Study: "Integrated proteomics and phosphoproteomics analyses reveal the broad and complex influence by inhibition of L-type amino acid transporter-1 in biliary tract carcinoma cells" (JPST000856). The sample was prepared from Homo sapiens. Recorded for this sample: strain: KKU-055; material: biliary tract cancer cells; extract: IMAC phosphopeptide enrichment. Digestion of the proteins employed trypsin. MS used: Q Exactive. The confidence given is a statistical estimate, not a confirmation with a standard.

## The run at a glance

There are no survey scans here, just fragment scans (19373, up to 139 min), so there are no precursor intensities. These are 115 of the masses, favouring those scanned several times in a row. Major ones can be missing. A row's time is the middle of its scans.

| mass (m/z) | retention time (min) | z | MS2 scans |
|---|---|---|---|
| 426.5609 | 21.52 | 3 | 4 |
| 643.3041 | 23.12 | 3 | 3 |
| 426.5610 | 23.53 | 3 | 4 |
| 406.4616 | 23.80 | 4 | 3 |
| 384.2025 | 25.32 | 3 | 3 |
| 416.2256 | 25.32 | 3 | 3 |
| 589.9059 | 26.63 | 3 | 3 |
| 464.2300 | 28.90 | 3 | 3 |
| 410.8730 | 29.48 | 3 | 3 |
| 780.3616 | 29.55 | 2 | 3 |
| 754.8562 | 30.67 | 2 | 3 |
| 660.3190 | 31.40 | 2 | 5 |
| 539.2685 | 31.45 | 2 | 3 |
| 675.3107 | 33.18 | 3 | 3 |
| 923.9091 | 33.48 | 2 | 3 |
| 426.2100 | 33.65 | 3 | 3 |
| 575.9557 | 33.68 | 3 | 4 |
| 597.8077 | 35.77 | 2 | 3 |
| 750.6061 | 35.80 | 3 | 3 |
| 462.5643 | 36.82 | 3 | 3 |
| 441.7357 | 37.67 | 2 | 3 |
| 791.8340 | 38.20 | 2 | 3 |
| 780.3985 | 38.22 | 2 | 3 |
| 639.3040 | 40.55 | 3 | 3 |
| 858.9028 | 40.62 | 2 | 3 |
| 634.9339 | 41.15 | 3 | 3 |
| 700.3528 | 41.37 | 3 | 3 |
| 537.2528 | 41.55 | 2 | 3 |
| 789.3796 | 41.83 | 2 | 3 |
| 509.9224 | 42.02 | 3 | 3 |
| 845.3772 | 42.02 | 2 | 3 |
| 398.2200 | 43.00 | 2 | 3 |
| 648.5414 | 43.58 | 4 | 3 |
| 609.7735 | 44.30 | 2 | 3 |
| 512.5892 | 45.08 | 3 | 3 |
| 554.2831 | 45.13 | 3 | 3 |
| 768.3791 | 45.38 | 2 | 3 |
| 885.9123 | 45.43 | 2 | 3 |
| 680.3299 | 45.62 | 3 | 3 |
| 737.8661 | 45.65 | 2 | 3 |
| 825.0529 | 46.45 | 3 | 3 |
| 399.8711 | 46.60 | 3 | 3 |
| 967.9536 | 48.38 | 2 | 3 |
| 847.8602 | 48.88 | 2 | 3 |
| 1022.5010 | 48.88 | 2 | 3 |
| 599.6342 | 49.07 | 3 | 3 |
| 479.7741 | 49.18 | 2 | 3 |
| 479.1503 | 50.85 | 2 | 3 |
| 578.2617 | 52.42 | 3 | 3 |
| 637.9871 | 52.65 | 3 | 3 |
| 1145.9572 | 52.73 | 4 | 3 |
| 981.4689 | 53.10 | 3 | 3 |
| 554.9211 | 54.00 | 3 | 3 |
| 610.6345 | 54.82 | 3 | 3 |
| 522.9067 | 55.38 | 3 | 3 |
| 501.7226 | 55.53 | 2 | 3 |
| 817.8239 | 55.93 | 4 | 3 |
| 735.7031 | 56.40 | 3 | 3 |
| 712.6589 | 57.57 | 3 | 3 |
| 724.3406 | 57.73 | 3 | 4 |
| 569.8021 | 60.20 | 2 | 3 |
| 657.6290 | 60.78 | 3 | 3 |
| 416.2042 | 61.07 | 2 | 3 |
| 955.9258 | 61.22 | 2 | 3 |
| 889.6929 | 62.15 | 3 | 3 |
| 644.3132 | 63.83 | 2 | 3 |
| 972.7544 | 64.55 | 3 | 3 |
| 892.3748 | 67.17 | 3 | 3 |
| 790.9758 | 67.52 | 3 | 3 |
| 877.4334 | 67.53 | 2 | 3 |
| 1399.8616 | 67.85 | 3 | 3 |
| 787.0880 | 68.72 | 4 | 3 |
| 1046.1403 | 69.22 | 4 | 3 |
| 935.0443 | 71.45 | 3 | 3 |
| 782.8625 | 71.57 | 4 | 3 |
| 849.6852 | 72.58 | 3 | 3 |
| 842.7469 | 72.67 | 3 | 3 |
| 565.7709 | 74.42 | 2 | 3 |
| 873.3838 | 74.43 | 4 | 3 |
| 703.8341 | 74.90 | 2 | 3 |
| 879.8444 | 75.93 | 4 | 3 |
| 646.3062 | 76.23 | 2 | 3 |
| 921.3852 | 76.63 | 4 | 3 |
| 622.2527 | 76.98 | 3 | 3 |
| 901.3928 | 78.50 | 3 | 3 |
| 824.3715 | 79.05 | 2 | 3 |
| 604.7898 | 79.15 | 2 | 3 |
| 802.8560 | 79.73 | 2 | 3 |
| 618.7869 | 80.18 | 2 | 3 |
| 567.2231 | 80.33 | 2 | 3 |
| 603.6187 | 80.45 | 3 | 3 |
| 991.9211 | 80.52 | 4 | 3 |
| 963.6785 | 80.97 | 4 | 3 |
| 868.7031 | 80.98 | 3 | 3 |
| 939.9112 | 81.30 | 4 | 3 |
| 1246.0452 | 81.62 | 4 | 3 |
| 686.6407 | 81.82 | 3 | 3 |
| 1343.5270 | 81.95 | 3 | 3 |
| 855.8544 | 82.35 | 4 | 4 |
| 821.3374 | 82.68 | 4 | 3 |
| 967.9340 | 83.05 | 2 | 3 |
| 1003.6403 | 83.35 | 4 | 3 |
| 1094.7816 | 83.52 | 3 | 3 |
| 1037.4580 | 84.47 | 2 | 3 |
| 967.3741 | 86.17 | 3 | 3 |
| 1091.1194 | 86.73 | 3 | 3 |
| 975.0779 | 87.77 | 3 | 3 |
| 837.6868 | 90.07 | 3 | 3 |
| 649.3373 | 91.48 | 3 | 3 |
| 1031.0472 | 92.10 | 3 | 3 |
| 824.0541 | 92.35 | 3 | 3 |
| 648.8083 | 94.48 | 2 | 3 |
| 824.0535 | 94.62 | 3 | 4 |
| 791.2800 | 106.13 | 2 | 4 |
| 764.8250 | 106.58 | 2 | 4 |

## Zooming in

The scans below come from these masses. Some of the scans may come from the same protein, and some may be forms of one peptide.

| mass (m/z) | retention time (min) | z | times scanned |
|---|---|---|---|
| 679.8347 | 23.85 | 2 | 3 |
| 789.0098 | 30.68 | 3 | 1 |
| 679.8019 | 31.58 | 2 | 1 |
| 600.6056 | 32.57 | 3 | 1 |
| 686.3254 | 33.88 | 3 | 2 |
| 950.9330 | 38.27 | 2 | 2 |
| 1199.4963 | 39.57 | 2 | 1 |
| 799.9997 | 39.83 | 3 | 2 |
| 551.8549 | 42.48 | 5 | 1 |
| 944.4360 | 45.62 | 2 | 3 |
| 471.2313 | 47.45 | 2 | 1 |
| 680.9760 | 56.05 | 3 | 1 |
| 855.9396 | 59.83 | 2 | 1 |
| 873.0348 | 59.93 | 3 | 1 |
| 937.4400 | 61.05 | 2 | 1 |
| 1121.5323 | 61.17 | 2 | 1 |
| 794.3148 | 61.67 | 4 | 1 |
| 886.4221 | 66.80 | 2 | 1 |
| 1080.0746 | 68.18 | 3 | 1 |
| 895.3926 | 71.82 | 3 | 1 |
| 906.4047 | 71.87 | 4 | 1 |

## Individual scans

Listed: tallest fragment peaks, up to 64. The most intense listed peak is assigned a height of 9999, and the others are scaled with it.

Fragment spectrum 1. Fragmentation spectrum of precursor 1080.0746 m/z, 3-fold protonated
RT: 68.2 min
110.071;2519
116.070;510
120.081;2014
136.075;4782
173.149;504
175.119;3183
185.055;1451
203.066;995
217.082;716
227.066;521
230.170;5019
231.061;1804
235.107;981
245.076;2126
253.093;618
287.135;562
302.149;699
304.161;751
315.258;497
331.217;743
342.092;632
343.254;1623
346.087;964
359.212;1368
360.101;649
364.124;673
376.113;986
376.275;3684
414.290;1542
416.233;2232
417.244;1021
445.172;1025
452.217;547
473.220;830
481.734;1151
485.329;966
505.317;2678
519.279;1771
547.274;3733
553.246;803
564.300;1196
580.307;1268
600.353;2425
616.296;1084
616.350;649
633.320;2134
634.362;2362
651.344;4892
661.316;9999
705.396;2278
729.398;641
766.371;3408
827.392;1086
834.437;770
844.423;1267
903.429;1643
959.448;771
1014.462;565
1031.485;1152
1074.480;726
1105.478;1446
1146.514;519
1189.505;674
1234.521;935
Likeliest peptide: [+229.1629]-EGMNPS[+79.9663]YDEYADS[+79.9663]DEDQHDAYLER, 0.55; alternatively [+229.1629]-EGMNPS[+79.9663]YDEY[+79.9663]ADSDEDQHDAYLER, 0.45
From: FACT complex subunit SSRP1 (SSRP1, Q08945)
Peak identities, taking the likeliest candidate: 661.32: b4, 230.17: intact tag, 651.34: y5, 136.08: imm(Y), 547.27: b3, 766.37: y6, 175.12: y1, 110.07: imm(H), 416.23: b2, 633.32: a4, 245.08: internal DE, 519.28: a3, 903.43: y7, 1105.48: b8-H3PO4, 359.21: b1, 580.31: y4, 1031.49: y8, 827.39: b6-H3PO4, 417.24: y3, 235.11: internal YA, 1234.52: b9-H3PO4, 304.16: y2, 331.22: a1, 217.08: internal DE-CO, 360.10: internal DED, 342.09: internal DED-H2O, 253.09: internal HD, 1014.46: y8-NH3, 287.14: y2-NH3, 452.22: y7^2, 227.07: internal DE-H2O, 1146.51: y9

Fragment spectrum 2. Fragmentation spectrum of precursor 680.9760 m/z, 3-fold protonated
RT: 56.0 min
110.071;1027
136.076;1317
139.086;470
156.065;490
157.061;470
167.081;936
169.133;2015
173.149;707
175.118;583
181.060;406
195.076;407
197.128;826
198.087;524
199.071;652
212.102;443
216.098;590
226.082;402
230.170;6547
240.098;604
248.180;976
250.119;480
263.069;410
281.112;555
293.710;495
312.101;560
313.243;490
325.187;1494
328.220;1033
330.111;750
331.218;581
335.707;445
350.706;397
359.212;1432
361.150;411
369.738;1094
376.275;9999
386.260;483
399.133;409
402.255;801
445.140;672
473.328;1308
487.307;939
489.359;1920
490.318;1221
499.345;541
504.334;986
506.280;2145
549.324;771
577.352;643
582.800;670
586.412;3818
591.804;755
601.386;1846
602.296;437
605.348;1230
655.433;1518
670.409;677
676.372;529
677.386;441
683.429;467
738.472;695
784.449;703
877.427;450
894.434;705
Likeliest peptide: [+229.1629]-EFVSSDES[+79.9663]SSGENK[+229.1629] with an M+1 precursor, 0.25; alternatively [+229.1629]-EFVSSDESSS[+79.9663]GENK[+229.1629] with an M+1 precursor, 0.25; alternatively [+229.1629]-EFVSSDESS[+79.9663]SGENK[+229.1629] with an M+1 precursor, 0.20; alternatively [+229.1629]-EFVSS[+79.9663]DESSSGENK[+229.1629] with an M+1 precursor, 0.05
From: FACT complex subunit SSRP1 (SSRP1, Q08945), if the peptide is right
Peak identities, taking the likeliest candidate: 376.28: y1, 230.17: intact tag, 506.28: b2, 359.21: b1, 605.35: b3, 490.32: y2, 894.43: b6, 577.35: a3, 331.22: a1

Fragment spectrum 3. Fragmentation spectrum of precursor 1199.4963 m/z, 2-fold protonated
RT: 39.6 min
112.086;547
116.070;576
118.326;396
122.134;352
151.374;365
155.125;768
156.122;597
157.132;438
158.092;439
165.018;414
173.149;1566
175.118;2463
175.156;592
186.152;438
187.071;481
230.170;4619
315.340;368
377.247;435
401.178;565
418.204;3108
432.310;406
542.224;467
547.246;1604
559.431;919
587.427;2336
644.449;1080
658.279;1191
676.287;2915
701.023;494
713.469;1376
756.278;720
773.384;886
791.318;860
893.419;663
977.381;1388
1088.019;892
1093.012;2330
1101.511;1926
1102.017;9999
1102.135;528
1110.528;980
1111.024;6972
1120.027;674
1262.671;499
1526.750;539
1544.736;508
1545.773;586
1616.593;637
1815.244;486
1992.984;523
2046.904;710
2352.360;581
Likeliest peptide: [+229.1629]-K[+229.1629]GS[+79.9663]GS[+79.9663]EQEGEDEEGGER, 0.99
From: RNA polymerase-associated protein CTR9 homolog (CTR9, Q6PD62)
Peak identities: 230.17: intact tag, 418.20: y4, 676.29: y6, 175.12: y1, 587.43: b1, 547.25: y5, 977.38: y9, 713.47: b3-H3PO4, 658.28: y6-H2O, 644.45: b2, 559.43: a1, 791.32: y7, 401.18: y4-NH3, 112.09: imm(R-NH3), 158.09: y1-NH3

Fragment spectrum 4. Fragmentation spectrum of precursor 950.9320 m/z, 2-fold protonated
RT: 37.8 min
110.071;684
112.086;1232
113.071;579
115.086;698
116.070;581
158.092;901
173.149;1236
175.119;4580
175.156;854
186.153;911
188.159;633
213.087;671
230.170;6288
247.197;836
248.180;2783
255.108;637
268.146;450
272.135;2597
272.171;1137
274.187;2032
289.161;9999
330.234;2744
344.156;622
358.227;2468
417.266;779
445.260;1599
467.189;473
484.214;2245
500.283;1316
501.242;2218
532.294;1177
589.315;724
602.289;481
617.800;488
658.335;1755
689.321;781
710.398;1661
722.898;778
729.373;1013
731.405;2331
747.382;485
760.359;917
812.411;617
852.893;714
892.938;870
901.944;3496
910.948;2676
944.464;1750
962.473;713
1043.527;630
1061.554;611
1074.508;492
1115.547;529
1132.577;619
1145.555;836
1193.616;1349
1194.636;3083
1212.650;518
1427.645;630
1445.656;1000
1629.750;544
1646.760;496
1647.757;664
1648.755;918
Likeliest peptide: [+229.1629]-QSSGS[+79.9663]ATNVASTPDNR, 0.95
From: CLIP-associating protein 1 (CLASP1, Q7Z460)
Peak identities: 289.16: y2, 230.17: intact tag, 175.12: y1, 901.94: precursor-H3PO4^2, 330.23: a1, 272.14: y2-NH3, 358.23: b1, 484.21: y4-NH3, 501.24: y4, 658.34: b5-H3PO4, 944.46: b8-H3PO4, 445.26: b2, 112.09: imm(R-NH3), 532.29: b3, 729.37: b6-H3PO4, 1445.66: y15-H3PO4, 760.36: y7, 158.09: y1-NH3, 1145.56: y11, 689.32: y6, 417.27: a2, 589.32: b4, 213.09: internal PD, 1043.53: b9-H3PO4, 1074.51: y10, 602.29: y5

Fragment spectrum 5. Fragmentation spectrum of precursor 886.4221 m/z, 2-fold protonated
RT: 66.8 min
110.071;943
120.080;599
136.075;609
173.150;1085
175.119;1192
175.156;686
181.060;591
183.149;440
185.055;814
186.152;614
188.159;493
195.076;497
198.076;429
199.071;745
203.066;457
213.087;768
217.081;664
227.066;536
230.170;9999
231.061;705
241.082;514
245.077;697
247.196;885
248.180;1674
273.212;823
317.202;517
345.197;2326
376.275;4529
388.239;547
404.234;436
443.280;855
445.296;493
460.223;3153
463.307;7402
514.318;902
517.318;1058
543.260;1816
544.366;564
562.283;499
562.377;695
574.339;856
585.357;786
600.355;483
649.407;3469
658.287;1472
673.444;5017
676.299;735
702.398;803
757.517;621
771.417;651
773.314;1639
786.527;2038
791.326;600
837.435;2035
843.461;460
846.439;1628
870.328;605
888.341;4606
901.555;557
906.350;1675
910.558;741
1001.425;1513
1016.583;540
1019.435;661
Likeliest peptide: [+229.1629]-DDT[+79.9663]DDDLPISK[+229.1629], 0.99
From: RNA polymerase-associated protein CTR9 homolog (CTR9, Q6PD62)
Peak identities: 230.17: intact tag, 463.31: y2, 673.44: y4, 888.34: b6-H3PO4, 376.28: y1, 460.22: b2, 345.20: b1, 786.53: y5, 837.44: precursor-H3PO4^2, 543.26: b3-H3PO4, 773.31: b5-H3PO4, 1001.43: b7-H3PO4, 658.29: b4-H3PO4, 231.06: internal DD, 901.56: y6, 1016.58: y7, 317.20: a1, 445.30: y2-H2O, 203.07: internal DD-CO

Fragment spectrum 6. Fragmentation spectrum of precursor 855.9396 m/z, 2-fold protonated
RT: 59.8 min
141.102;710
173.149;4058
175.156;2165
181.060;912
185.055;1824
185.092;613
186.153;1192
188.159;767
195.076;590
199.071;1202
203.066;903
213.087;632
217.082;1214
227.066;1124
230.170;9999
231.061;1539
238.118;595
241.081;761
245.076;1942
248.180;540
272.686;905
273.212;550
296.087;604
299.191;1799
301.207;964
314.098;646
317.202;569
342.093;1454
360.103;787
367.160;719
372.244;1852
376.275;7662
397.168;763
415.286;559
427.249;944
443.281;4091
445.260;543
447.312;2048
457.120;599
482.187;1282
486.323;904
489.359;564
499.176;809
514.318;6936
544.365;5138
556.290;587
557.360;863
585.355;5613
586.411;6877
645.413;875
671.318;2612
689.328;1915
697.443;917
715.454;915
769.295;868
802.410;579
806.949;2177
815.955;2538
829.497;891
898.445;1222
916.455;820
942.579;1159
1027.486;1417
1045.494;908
Likeliest peptide: [+229.1629]-S[+79.9663]QEDLNEPIK[+229.1629], 0.99
From: CLIP-associating protein 1 (CLASP1, Q7Z460)
Peak identities: 230.17: intact tag, 376.28: y1, 586.41: y3, 671.32: b4-H3PO4, 806.95: precursor-H3PO4^2, 1027.49: b7-H3PO4, 898.45: b6-H3PO4, 942.58: y6, 427.25: b2-H3PO4, 697.44: y4-H2O, 715.45: y4, 829.50: y5, 769.30: b4, 397.17: b1, 556.29: b3-H3PO4, 489.36: y2

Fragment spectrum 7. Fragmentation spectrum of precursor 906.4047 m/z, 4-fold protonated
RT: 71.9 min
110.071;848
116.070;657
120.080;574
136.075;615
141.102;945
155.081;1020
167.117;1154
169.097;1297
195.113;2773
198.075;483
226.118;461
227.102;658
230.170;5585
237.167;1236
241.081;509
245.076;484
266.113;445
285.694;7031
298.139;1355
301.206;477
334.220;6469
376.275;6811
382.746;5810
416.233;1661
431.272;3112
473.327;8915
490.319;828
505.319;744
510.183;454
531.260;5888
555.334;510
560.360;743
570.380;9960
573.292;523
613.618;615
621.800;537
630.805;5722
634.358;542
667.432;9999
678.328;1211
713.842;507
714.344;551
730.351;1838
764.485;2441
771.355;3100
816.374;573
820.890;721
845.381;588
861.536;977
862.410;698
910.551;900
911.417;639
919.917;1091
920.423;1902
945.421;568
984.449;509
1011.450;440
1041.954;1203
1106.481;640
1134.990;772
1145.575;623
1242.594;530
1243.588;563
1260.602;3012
Likeliest peptide: [+229.1629]-ADDFPVRDDPS[+79.9663]DVT[+79.9663]DEDEGPAEPPPPPK[+229.1629], 0.99
From: Rab-like protein 6 (RABL6, Q3YEC7)
Peak identities: 667.43: y4, 570.38: y3, 473.33: y2, 285.69: y3^2, 376.28: y1, 334.22: y4^2, 531.26: b3, 382.75: y5^2, 630.81: b9^2, 230.17: intact tag, 431.27: y6^2, 771.36: b12-H3PO4^2, 1260.60: b9, 195.11: internal PP, 764.49: y5, 416.23: b2, 298.14: internal PAE, 169.10: internal PA, 237.17: y2^2, 678.33: b4, 167.12: internal PP-CO, 155.08: internal GP, 861.54: y6, 141.10: internal PA-CO, 820.89: b13-H3PO4^2, 227.10: internal EP, 1145.58: b8, 120.08: imm(F), 1243.59: b9-H2O 13C, 714.34: b11-H3PO4^2 13C, 621.80: b9-H2O^2, 1242.59: b9-H2O, 573.29: b8^2, 713.84: b11-H3PO4^2, 245.08: internal DE, 301.21: b1, 226.12: internal GPA

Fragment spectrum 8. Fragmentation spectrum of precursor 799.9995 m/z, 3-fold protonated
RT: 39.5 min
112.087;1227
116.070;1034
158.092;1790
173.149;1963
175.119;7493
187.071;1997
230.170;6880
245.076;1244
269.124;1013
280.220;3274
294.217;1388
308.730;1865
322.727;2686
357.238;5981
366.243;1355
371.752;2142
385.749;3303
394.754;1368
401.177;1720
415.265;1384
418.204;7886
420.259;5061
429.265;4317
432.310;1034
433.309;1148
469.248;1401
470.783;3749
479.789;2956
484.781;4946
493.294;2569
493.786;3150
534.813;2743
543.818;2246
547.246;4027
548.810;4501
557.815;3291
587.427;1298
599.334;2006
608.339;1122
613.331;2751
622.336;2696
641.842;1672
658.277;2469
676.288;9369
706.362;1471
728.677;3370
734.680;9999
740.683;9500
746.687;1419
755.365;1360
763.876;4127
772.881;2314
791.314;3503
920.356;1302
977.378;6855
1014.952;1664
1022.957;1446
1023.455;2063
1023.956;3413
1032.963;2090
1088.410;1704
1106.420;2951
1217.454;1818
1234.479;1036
Same neutral mass as scan 3, at another charge and at about the same time. The peaks in common include scan 3's b1, y1, y4, y5, y6, y7 and y9.
Likeliest peptide: [+229.1629]-K[+229.1629]GS[+79.9663]GS[+79.9663]EQEGEDEEGGER, 0.99
From: RNA polymerase-associated protein CTR9 homolog (CTR9, Q6PD62)
Peak identities: 676.29: y6, 418.20: y4, 175.12: y1, 230.17: intact tag, 977.38: y9, 357.24: b3-H3PO4^2, 547.25: y5, 791.31: y7, 385.75: b4-H3PO4^2, 1106.42: y10, 322.73: b2^2, 658.28: y6-H2O, 1217.45: y11-NH3, 158.09: y1-NH3, 401.18: y4-NH3, 1088.41: y10-H2O, 469.25: b5-H3PO4^2, 294.22: b1^2, 920.36: y8, 587.43: b1, 112.09: imm(R-NH3), 1234.48: y11

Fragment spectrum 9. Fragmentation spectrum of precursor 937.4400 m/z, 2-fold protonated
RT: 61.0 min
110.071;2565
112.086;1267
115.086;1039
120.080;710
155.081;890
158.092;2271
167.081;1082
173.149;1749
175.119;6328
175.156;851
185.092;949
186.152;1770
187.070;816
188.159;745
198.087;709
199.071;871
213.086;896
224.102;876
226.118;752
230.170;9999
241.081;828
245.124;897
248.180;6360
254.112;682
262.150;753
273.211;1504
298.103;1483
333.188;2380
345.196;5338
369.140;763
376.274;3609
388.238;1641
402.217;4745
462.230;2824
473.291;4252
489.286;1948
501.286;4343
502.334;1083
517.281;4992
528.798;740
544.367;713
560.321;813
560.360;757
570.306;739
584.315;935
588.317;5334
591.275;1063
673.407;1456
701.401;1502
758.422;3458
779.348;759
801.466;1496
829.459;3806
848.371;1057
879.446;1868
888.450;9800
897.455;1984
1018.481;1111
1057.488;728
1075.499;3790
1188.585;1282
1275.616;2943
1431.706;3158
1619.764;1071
Likeliest peptide: [+229.1629]-DGVSLGAVS[+79.9663]STEEASR, 0.90
From: Small integral membrane protein 1 (SMIM1, B2RUZ4)
Peak identities: 230.17: intact tag, 888.45: precursor-H3PO4^2, 175.12: y1, 345.20: b1, 588.32: b4, 402.22: b2, 501.29: b3, 473.29: a3, 829.46: b7, 1075.50: y11-H3PO4, 758.42: b6, 1431.71: y15-H3PO4, 1275.62: y13-H3PO4, 462.23: y4, 333.19: y3, 158.09: y1-NH3, 701.40: b5, 801.47: a7, 673.41: a5, 1188.59: y12-H3PO4, 112.09: imm(R-NH3), 1018.48: y10-H3PO4, 591.28: y5, 848.37: y8-H3PO4, 245.12: y2-NH3, 560.32: a4, 779.35: y7, 262.15: y2, 570.31: b4-H2O

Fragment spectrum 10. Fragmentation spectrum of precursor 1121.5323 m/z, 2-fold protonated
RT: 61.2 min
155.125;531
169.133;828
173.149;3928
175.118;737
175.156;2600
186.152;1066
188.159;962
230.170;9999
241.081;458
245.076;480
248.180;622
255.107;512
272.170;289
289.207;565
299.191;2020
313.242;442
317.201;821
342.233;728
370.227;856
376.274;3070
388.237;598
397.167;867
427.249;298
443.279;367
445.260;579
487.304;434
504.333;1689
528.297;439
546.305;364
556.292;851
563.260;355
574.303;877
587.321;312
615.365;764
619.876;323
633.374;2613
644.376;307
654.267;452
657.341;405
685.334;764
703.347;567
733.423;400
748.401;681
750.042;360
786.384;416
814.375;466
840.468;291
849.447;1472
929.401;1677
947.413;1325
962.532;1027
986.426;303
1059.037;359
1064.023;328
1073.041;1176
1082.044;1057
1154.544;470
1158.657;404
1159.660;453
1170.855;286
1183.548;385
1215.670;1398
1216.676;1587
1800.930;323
Likeliest peptide: [+229.1629]-S[+79.9663]AGEEEDGPVLTDEQK[+229.1629], 0.99
From: ADP-ribosylation factor-like protein 6-interacting protein 4 (ARL6IP4, Q66PJ3)
Peak identities: 230.17: intact tag, 376.27: y1, 633.37: y3, 504.33: y2, 929.40: b7-H3PO4, 1216.68: y9 13C, 849.45: y5, 1215.67: y9, 962.53: y6, 397.17: b1, 370.23: b2-H3PO4, 556.29: b4-H3PO4, 615.37: y3-H2O, 685.33: b5-H3PO4, 748.40: y4, 814.38: b6-H3PO4, 1159.66: y8 13C, 654.27: b4, 487.30: y2-NH3, 786.38: y12-NH3^2, 657.34: y10-NH3^2, 1158.66: y8, 986.43: b8-H3PO4, 427.25: b3-H3PO4

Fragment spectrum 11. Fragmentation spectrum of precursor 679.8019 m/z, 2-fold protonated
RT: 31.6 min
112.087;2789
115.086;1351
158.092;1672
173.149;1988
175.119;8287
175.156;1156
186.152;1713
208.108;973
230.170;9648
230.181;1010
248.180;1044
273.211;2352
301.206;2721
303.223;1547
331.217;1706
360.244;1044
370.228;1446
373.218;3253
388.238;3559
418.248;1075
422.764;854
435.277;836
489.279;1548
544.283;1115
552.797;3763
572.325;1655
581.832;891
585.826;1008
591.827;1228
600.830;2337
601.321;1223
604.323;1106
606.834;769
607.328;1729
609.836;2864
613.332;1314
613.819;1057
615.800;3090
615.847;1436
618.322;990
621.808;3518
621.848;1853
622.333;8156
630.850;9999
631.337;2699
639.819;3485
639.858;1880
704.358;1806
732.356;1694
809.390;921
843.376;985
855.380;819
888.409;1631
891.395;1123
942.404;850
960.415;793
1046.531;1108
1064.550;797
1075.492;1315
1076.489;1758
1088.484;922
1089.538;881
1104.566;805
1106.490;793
Likeliest peptide: [+229.1629]-ASPSC[+57.0215]SS[+79.9663]PTR, 0.90; alternatively [+229.1629]-ASPSC[+57.0215]S[+79.9663]SPTR, 0.10
From: NOP protein chaperone 1 (NOPCHAP1, Q8N5I9)
Peak identities, taking the likeliest candidate: 230.17: intact tag, 175.12: y1, 388.24: b2, 373.22: y3, 112.09: imm(R-NH3), 301.21: b1, 273.21: a1, 704.36: a5, 732.36: b5, 158.09: y1-NH3, 572.33: b4, 888.41: b7-H3PO4, 370.23: b2-H2O, 360.24: a2, 960.42: y9-H3PO4

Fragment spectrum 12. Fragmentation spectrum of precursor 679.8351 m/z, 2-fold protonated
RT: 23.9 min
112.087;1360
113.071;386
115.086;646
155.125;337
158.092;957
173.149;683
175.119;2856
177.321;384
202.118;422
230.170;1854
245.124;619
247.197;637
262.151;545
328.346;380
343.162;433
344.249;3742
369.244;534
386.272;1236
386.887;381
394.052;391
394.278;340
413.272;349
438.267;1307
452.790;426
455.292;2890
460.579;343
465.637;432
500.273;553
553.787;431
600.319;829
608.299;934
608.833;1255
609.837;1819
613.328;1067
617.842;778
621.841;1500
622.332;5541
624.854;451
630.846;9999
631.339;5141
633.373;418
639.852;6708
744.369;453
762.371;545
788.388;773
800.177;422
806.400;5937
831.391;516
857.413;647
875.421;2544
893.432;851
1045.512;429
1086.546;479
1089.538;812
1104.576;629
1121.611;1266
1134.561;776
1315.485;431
Likeliest peptide: [+229.1629]-RS[+79.9663]PTGSTTSR, 0.99
From: CLIP-associating protein 1 (CLASP1, Q7Z460)
Peak identities: 630.85: precursor-H3PO4^2, 806.40: y8, 622.33: a3, 455.29: b2-H3PO4, 175.12: y1, 875.42: y9-H3PO4, 230.17: intact tag, 112.09: imm(R-NH3), 386.27: b1, 158.09: y1-NH3, 608.30: y6, 788.39: y8-H2O, 245.12: y2-NH3, 500.27: b8-H3PO4^2, 262.15: y2, 343.16: internal PTGS

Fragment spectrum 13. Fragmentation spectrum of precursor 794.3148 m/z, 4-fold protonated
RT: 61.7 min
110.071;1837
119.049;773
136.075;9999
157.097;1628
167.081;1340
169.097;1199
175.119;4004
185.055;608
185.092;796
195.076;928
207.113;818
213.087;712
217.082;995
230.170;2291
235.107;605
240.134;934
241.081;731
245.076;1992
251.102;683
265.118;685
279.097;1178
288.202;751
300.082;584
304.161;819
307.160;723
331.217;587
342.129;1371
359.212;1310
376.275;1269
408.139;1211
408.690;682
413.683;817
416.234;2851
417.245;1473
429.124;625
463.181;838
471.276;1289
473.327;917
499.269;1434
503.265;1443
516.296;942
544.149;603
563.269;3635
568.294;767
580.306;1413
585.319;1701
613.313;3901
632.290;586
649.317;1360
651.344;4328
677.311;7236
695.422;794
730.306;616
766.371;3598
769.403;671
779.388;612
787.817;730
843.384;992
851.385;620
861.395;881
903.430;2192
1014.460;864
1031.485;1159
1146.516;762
Likeliest peptide: [+229.1629]-EGM[+15.9949]NPSYDEYADS[+79.9663]DEDQHDAYLER, 0.98
From: FACT complex subunit SSRP1 (SSRP1, Q08945)
Peak identities: 136.08: imm(Y), 677.31: b4, 651.34: y5, 175.12: y1, 613.31: b4-CH4SO, 563.27: b3, 766.37: y6, 416.23: b2, 230.17: intact tag, 903.43: y7, 245.08: internal DE, 110.07: imm(H), 157.10: internal PS-CO, 417.25: y3, 499.27: b3-CH4SO, 580.31: y4, 649.32: a4, 167.08: internal PS-H2O, 359.21: b1, 408.14: internal YDE, 279.10: internal YD, 1031.49: y8, 217.08: internal DE-CO, 843.38: b6-H2O, 861.40: b6, 1014.46: y8-NH3, 463.18: internal PSYD, 304.16: y2, 207.11: internal YA-CO, 185.09: internal PS, 1146.52: y9, 787.82: y13-H3PO4^2, 251.10: internal SY, 730.31: y12-H3PO4^2, 235.11: internal YA, 331.22: a1

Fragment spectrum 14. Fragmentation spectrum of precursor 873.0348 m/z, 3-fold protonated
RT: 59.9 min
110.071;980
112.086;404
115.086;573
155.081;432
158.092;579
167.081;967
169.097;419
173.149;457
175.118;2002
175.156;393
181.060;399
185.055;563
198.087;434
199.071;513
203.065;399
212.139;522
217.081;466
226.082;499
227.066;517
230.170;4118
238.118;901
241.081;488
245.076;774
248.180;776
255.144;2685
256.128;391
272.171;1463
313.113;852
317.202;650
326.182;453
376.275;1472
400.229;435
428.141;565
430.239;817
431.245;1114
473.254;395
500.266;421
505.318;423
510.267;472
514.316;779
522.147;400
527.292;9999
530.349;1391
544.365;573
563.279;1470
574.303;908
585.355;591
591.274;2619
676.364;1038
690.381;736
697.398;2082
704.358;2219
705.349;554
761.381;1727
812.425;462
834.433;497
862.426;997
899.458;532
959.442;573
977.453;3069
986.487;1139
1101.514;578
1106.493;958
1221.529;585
Likeliest peptide: [+229.1629]-SNC[+57.0215]LGTDEDS[+79.9663]QDSSDGIPSAPR, 0.99
From: Histone acetyltransferase KAT5 (KAT5, Q92993)
Peak identities: 527.29: y5, 230.17: intact tag, 977.45: b7, 255.14: y2-NH3, 591.27: b3, 704.36: b4, 697.40: y7, 175.12: y1, 761.38: b5, 563.28: a3, 272.17: y2, 986.49: y10, 431.25: b2, 676.36: a4, 862.43: b6, 1106.49: b8, 238.12: internal PSA-H2O, 430.24: y4, 245.08: internal DE, 317.20: b1, 1221.53: b9, 158.09: y1-NH3, 1101.51: y11, 959.44: b7-H2O, 185.06: internal DS-H2O, 899.46: y9, 227.07: internal DE-H2O, 199.07: internal TD-H2O, 834.43: a6, 510.27: y5-NH3, 217.08: internal TD, 812.43: y8, 326.18: y3-NH3, 169.10: internal AP, 112.09: imm(R-NH3), 203.07: internal DS, 256.13: internal PSA

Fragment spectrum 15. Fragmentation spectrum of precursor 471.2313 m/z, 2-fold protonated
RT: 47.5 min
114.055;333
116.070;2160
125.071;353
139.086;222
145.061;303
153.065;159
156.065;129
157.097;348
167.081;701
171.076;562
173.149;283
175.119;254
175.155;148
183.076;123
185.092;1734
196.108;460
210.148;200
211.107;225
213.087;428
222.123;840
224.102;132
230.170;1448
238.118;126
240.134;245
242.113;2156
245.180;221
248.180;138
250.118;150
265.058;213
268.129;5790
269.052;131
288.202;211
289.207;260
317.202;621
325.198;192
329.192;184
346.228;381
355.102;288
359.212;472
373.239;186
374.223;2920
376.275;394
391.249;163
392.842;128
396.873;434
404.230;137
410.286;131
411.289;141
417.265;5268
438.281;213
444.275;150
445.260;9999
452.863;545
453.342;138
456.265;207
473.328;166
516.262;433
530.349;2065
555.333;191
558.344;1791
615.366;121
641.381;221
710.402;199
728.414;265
Likeliest peptide: [+229.1629]-SGAITS[+79.9663]P, 0.99
From: Protein FAM76A (FAM76A, Q8TAV0)
Peak identities: 445.26: b3, 417.27: a3, 374.22: b2, 116.07: y1, 530.35: a4, 558.34: b4, 185.09: y2-H3PO4, 230.17: intact tag, 317.20: b1, 346.23: a2, 728.41: b6-H3PO4, 289.21: a1, 641.38: b5-H2O, 265.06: y2-H2O, 269.05: internal TS[+79.9663]

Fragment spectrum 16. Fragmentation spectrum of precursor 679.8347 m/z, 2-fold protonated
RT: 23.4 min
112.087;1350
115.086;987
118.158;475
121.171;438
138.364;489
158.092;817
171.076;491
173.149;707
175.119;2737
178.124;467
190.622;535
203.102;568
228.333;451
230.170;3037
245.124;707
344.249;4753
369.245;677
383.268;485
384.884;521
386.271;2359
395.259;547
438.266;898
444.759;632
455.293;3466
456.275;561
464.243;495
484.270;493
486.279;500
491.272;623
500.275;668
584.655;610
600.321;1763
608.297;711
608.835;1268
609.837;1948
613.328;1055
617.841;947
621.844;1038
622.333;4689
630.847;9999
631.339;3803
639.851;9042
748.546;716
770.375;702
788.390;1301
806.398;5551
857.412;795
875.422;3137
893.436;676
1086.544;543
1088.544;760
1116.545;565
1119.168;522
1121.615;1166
The same precursor as scan 12. Shared peaks include scan 12's b1, y1, y6 and y8.
Likeliest peptide: [+229.1629]-RS[+79.9663]PTGSTTSR, 0.98
From: CLIP-associating protein 1 (CLASP1, Q7Z460)
Peak identities: 630.85: precursor-H3PO4^2, 806.40: y8, 622.33: a3, 455.29: b2-H3PO4, 875.42: y9-H3PO4, 230.17: intact tag, 175.12: y1, 386.27: b1, 112.09: imm(R-NH3), 788.39: y8-H2O, 158.09: y1-NH3, 608.30: y6, 245.12: y2-NH3, 500.28: b8-H3PO4^2, 203.10: internal TT, 464.24: y4

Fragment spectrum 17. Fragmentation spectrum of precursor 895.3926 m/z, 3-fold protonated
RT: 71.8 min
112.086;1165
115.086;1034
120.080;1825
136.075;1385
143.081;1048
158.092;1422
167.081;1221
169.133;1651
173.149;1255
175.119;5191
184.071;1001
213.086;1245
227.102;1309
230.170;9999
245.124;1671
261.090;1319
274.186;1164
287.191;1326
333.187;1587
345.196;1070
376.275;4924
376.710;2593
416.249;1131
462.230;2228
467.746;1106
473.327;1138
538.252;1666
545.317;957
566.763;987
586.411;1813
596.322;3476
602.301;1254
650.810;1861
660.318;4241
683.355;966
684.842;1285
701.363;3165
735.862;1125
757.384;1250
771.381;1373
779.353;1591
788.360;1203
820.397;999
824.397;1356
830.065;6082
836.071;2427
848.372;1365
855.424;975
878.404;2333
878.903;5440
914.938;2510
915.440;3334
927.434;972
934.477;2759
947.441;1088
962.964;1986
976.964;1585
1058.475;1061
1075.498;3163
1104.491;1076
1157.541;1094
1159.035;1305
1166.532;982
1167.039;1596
Against scan 9, this peptide measures about 810.29 Da heavier. Shared peaks include that scan's y1, y3, y4 and y7.
Likeliest peptide: [+229.1629]-WEDGSRDGVS[+79.9663]LGAVS[+79.9663]STEEASR, 0.80; alternatively [+229.1629]-WEDGSRDGVS[+79.9663]LGAVSS[+79.9663]TEEASR, 0.05
From: Small integral membrane protein 1 (SMIM1, B2RUZ4)
Peak identities, taking the likeliest candidate: 230.17: intact tag, 175.12: y1, 660.32: b3, 1075.50: b7, 462.23: y4, 650.81: b10-H3PO4^2, 245.12: y2-NH3, 538.25: b7^2, 779.35: y7, 333.19: y3, 158.09: y1-NH3, 771.38: b13-H3PO4^2, 848.37: y8-H3PO4, 112.09: imm(R-NH3), 416.25: b1, 735.86: b12-H3PO4^2, 947.44: y9-H3PO4, 1058.48: b7-NH3, 566.76: b8^2

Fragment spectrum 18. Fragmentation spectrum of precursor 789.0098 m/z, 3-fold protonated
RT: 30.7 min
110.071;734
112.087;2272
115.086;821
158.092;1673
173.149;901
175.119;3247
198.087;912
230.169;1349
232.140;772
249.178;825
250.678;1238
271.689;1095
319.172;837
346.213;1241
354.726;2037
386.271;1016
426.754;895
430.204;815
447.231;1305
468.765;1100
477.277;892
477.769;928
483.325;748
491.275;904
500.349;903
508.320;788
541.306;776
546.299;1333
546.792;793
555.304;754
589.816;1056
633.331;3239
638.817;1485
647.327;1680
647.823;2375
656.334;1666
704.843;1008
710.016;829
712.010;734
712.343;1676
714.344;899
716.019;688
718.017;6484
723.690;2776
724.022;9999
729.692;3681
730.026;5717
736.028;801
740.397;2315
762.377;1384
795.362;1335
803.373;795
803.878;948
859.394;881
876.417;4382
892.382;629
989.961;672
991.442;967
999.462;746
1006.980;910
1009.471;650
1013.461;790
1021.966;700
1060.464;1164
Likeliest peptide: [+229.1629]-RRPS[+79.9663]GSEQS[+79.9663]DNESVQSGR, 0.90; alternatively [+229.1629]-RRPSGS[+79.9663]EQS[+79.9663]DNESVQSGR, 0.10
From: RNA polymerase-associated protein CTR9 homolog (CTR9, Q6PD62)
Peak identities, taking the likeliest candidate: 876.42: y8, 175.12: y1, 633.33: y6, 112.09: imm(R-NH3), 354.73: b4-H3PO4^2, 158.09: y1-NH3, 762.38: y7, 230.17: intact tag, 546.30: y5, 447.23: y4, 1060.46: y10-H3PO4, 271.69: b2^2, 386.27: b1, 991.44: y9, 491.28: b7-H3PO4^2, 426.75: b6-H3PO4^2, 859.39: y8-NH3, 319.17: y3, 430.20: y4-NH3, 232.14: y2, 555.30: b8-H3PO4^2

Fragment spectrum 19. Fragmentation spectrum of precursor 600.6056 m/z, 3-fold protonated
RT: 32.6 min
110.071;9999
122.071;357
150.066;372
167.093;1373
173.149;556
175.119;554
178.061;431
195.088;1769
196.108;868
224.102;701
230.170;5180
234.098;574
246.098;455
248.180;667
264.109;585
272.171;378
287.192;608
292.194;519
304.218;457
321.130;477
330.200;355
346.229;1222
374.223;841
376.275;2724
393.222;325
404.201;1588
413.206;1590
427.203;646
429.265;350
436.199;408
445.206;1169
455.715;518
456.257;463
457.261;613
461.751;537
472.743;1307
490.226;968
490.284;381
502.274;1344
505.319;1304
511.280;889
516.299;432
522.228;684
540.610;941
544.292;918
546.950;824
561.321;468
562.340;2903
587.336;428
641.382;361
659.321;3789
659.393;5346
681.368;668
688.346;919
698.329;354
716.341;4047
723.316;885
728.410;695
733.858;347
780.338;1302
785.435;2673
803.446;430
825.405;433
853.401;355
Likeliest peptide: [+229.1629]-GSM[+15.9949]SNGHGS[+79.9663]PGEK[+229.1629] with an M+1 precursor, 0.40; alternatively [+229.1629]-GSM[+15.9949]S[+79.9663]N[+0.9840]GHGSPGEK[+229.1629], 0.20
From: NGFI-A-binding protein 2 (NAB2, Q15742), if the peptide is right
Peak identities, taking the likeliest candidate: 110.07: imm(H), 659.39: y4, 230.17: intact tag, 562.34: y3, 376.28: y1, 785.44: y6-H3PO4, 505.32: y2, 346.23: a2, 544.29: b4-CH4SO, 374.22: b2, 728.41: y5-H3PO4, 457.26: b3-CH4SO, 287.19: b1, 461.75: y7-H3PO4^2, 641.38: y4-H2O, 330.20: y4^2, 393.22: y6-H3PO4^2

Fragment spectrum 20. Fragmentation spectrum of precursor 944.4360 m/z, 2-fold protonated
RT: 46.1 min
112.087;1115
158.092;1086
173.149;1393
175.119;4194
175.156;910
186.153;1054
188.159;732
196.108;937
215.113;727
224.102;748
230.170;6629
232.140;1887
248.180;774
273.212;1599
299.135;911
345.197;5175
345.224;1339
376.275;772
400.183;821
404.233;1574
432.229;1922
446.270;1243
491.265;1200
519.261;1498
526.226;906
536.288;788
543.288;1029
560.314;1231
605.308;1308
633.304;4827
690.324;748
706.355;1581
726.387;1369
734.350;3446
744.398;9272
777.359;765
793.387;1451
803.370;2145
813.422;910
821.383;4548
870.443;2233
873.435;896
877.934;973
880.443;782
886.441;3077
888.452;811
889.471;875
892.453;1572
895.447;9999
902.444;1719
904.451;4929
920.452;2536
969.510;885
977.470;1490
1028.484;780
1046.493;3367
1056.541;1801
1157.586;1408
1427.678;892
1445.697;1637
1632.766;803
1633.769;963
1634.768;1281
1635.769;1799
Likeliest peptide: [+229.1629]-N[+0.9840]S[+79.9663]SNTSVGSPSNTIGR, 0.75; alternatively [+229.1629]-NSSNTSVGS[+79.9663]PSNTIGR with an M+1 precursor, 0.10
From: CLIP-associating protein 1 (CLASP1, Q7Z460)
Peak identities, taking the likeliest candidate: 895.45: precursor-H3PO4^2, 744.40: y7, 230.17: intact tag, 345.20: b1, 175.12: y1, 1046.49: b9-H3PO4, 870.44: y9-H2O, 803.37: b6-H3PO4, 232.14: y2, 1056.54: y11-H2O, 902.44: b7-H3PO4, 1157.59: y12-H2O, 726.39: y7-H2O, 345.22: y3, 446.27: y4, 560.31: y5, 112.09: imm(R-NH3), 158.09: y1-NH3, 543.29: y5-NH3, 299.14: internal PSN, 813.42: y8-H2O, 969.51: y10-H2O, 400.18: internal PSNT, 888.45: y9, 215.11: y2-NH3

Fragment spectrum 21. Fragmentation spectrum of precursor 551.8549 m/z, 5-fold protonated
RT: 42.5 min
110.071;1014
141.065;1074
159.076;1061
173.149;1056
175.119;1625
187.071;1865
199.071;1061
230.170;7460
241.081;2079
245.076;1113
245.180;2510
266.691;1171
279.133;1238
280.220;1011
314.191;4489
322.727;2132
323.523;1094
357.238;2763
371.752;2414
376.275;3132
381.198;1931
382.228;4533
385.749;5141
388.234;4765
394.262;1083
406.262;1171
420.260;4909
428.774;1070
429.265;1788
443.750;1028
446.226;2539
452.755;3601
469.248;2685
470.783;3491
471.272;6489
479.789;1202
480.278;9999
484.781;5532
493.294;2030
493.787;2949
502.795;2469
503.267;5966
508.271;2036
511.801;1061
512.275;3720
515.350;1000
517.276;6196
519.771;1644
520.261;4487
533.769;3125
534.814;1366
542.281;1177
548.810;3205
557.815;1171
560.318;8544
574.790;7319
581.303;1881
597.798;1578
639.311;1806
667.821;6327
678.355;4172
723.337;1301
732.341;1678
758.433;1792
Likeliest peptide: [+229.1629]-K[+229.1629]GS[+79.9663]GS[+79.9663]EQEGEDEEGGERK[+229.1629], 0.99
From: RNA polymerase-associated protein CTR9 homolog (CTR9, Q6PD62)
Peak identities: 230.17: intact tag, 574.79: y8^2, 667.82: y10^2, 517.28: y7^2, 385.75: b4-H3PO4^2, 388.23: y5^2, 452.76: y6^2, 376.28: y1, 533.77: b6-H3PO4^2, 357.24: b3-H3PO4^2, 469.25: b5-H3PO4^2, 322.73: b2^2, 508.27: y7-H2O^2, 639.31: y9^2, 758.43: y5-NH3, 732.34: y11^2, 597.80: b7-H3PO4^2, 723.34: y11-H2O^2, 266.69: y2^2, 443.75: y6-H2O^2, 515.35: y2-NH3

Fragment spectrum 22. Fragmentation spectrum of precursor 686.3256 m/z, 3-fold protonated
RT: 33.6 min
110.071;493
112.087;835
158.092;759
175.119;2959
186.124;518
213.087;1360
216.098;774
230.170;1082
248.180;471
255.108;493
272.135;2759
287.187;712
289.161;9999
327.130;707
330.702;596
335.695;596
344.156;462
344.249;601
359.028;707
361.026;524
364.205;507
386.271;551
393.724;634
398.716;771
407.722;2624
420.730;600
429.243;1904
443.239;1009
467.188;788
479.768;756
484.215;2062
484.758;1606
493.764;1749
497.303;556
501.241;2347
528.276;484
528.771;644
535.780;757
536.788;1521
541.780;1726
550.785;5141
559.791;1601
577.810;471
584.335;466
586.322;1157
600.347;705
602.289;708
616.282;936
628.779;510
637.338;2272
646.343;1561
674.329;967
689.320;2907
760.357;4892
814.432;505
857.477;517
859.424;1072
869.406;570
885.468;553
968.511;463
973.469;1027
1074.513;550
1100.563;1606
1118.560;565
Against scan 4, the neutral mass is about 156.11 Da heavier. The peaks in common include scan 4's y1, y2, y4, y5, y6, y7 and y10.
Likeliest peptide: [+229.1629]-RQSS[+79.9663]GSATNVASTPDNR, 0.85; alternatively [+229.1629]-RQS[+79.9663]SGSATNVASTPDNR, 0.10
From: CLIP-associating protein 1 (CLASP1, Q7Z460)
Peak identities, taking the likeliest candidate: 289.16: y2, 550.79: b9-H3PO4^2, 760.36: y7, 175.12: y1, 689.32: y6, 272.14: y2-NH3, 407.72: b6-H3PO4^2, 501.24: y4, 484.22: y4-NH3, 493.76: b8-H3PO4^2, 1100.56: b9-H3PO4, 213.09: internal PD, 230.17: intact tag, 859.42: y8, 973.47: y9, 443.24: b7-H3PO4^2, 112.09: imm(R-NH3), 216.10: internal QS, 158.09: y1-NH3, 602.29: y5, 327.13: internal PDN, 335.70: b4-H3PO4^2, 497.30: b2-NH3, 885.47: b7-H3PO4, 386.27: b1, 1074.51: y10, 364.21: b5-H3PO4^2, 814.43: b6-H3PO4, 584.34: b3-NH3

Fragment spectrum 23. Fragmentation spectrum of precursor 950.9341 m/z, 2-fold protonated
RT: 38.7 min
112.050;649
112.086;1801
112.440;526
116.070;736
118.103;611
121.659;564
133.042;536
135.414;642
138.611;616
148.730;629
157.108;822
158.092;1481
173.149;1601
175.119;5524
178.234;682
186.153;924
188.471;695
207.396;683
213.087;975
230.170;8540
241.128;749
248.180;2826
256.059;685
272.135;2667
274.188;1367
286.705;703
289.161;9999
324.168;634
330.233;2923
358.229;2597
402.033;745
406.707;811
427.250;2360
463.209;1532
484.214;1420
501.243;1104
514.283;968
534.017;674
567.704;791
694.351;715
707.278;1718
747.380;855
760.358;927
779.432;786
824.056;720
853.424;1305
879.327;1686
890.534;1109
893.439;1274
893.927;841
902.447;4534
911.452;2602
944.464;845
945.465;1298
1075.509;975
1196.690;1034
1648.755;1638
The same precursor as scan 4. A modification may sit on another residue here, which would move the fragments between the two sites. Recurring here: that scan's b1, y1, y2, y4 and y7.
Likeliest peptide: [+229.1629]-QS[+79.9663]SGSATNVASTPDNR, 0.55; alternatively [+229.1629]-QSSGSAT[+79.9663]NVASTPDNR, 0.25; alternatively [+229.1629]-QSS[+79.9663]GSATNVASTPDNR, 0.10
From: CLIP-associating protein 1 (CLASP1, Q7Z460)
Peak identities, taking the likeliest candidate: 289.16: y2, 230.17: intact tag, 175.12: y1, 330.23: a1, 272.14: y2-NH3, 358.23: b1, 427.25: b2-H3PO4, 112.09: imm(R-NH3), 158.09: y1-NH3, 484.21: y4-NH3, 501.24: y4, 514.28: b3-H3PO4, 760.36: y7, 944.46: b8-H3PO4, 157.11: y1-H2O

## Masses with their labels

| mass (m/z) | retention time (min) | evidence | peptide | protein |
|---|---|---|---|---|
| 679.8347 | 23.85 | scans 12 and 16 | [+229.1629]-RS[+79.9663]PTGSTTSR | CLASP1 |
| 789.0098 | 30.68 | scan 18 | [+229.1629]-RRPS[+79.9663]GSEQS[+79.9663]DNESVQSGR (site uncertain) | CTR9 |
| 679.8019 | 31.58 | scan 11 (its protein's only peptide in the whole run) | [+229.1629]-ASPSC[+57.0215]SS[+79.9663]PTR (site uncertain) | NOPCHAP1 (rests on one peptide) |
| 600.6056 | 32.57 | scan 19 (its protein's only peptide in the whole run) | [+229.1629]-GSM[+15.9949]SNGHGS[+79.9663]PGEK[+229.1629] with an M+1 precursor (only a guess) | NAB2, if the peptide is right (rests on one peptide) |
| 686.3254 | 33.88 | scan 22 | [+229.1629]-RQSS[+79.9663]GSATNVASTPDNR (site uncertain) | CLASP1 |
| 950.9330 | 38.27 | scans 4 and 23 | [+229.1629]-QSSGS[+79.9663]ATNVASTPDNR | CLASP1 |
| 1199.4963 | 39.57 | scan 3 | [+229.1629]-K[+229.1629]GS[+79.9663]GS[+79.9663]EQEGEDEEGGER | CTR9 |
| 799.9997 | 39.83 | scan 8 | [+229.1629]-K[+229.1629]GS[+79.9663]GS[+79.9663]EQEGEDEEGGER | CTR9 |
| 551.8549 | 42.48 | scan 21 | [+229.1629]-K[+229.1629]GS[+79.9663]GS[+79.9663]EQEGEDEEGGERK[+229.1629] | CTR9 |
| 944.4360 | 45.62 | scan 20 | [+229.1629]-N[+0.9840]S[+79.9663]SNTSVGSPSNTIGR (modification uncertain) | CLASP1 |
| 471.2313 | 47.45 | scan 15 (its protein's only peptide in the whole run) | [+229.1629]-SGAITS[+79.9663]P | FAM76A (rests on one peptide) |
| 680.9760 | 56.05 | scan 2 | [+229.1629]-EFVSSDES[+79.9663]SSGENK[+229.1629] with an M+1 precursor (only a guess) | SSRP1, if the peptide is right |
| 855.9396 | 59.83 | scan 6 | [+229.1629]-S[+79.9663]QEDLNEPIK[+229.1629] | CLASP1 |
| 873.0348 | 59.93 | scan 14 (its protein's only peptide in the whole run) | [+229.1629]-SNC[+57.0215]LGTDEDS[+79.9663]QDSSDGIPSAPR | KAT5 (rests on one peptide) |
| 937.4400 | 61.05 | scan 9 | [+229.1629]-DGVSLGAVS[+79.9663]STEEASR | SMIM1 |
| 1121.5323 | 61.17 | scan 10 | [+229.1629]-S[+79.9663]AGEEEDGPVLTDEQK[+229.1629] | ARL6IP4 |
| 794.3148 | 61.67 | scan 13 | [+229.1629]-EGM[+15.9949]NPSYDEYADS[+79.9663]DEDQHDAYLER | SSRP1 |
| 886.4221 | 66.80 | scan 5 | [+229.1629]-DDT[+79.9663]DDDLPISK[+229.1629] | CTR9 |
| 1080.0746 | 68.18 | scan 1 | [+229.1629]-EGMNPS[+79.9663]YDEYADS[+79.9663]DEDQHDAYLER (site uncertain) | SSRP1 |
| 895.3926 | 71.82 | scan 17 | [+229.1629]-WEDGSRDGVS[+79.9663]LGAVS[+79.9663]STEEASR (site uncertain) | SMIM1 |
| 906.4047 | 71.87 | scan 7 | [+229.1629]-ADDFPVRDDPS[+79.9663]DVT[+79.9663]DEDEGPAEPPPPPK[+229.1629] | RABL6 |

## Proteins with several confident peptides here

- Scans 3, 5, 8, 18 and 21: 4 peptides of RNA polymerase-associated protein CTR9 homolog (CTR9, Q6PD62). These scans cover residues 923-933, 939-956 and 1094-1111 of its 1173 residues.
- Scans 4, 6, 12, 16, 20, 22 and 23: 5 peptides of CLIP-associating protein 1 (CLASP1, Q7Z460). These scans cover residues 571-580, 644-660, 1083-1098 and 1196-1205 of its 1538 residues.
- Scans 9 and 17: 2 peptides of Small integral membrane protein 1 (SMIM1, B2RUZ4). These scans cover residues 13-34 of its 78 residues.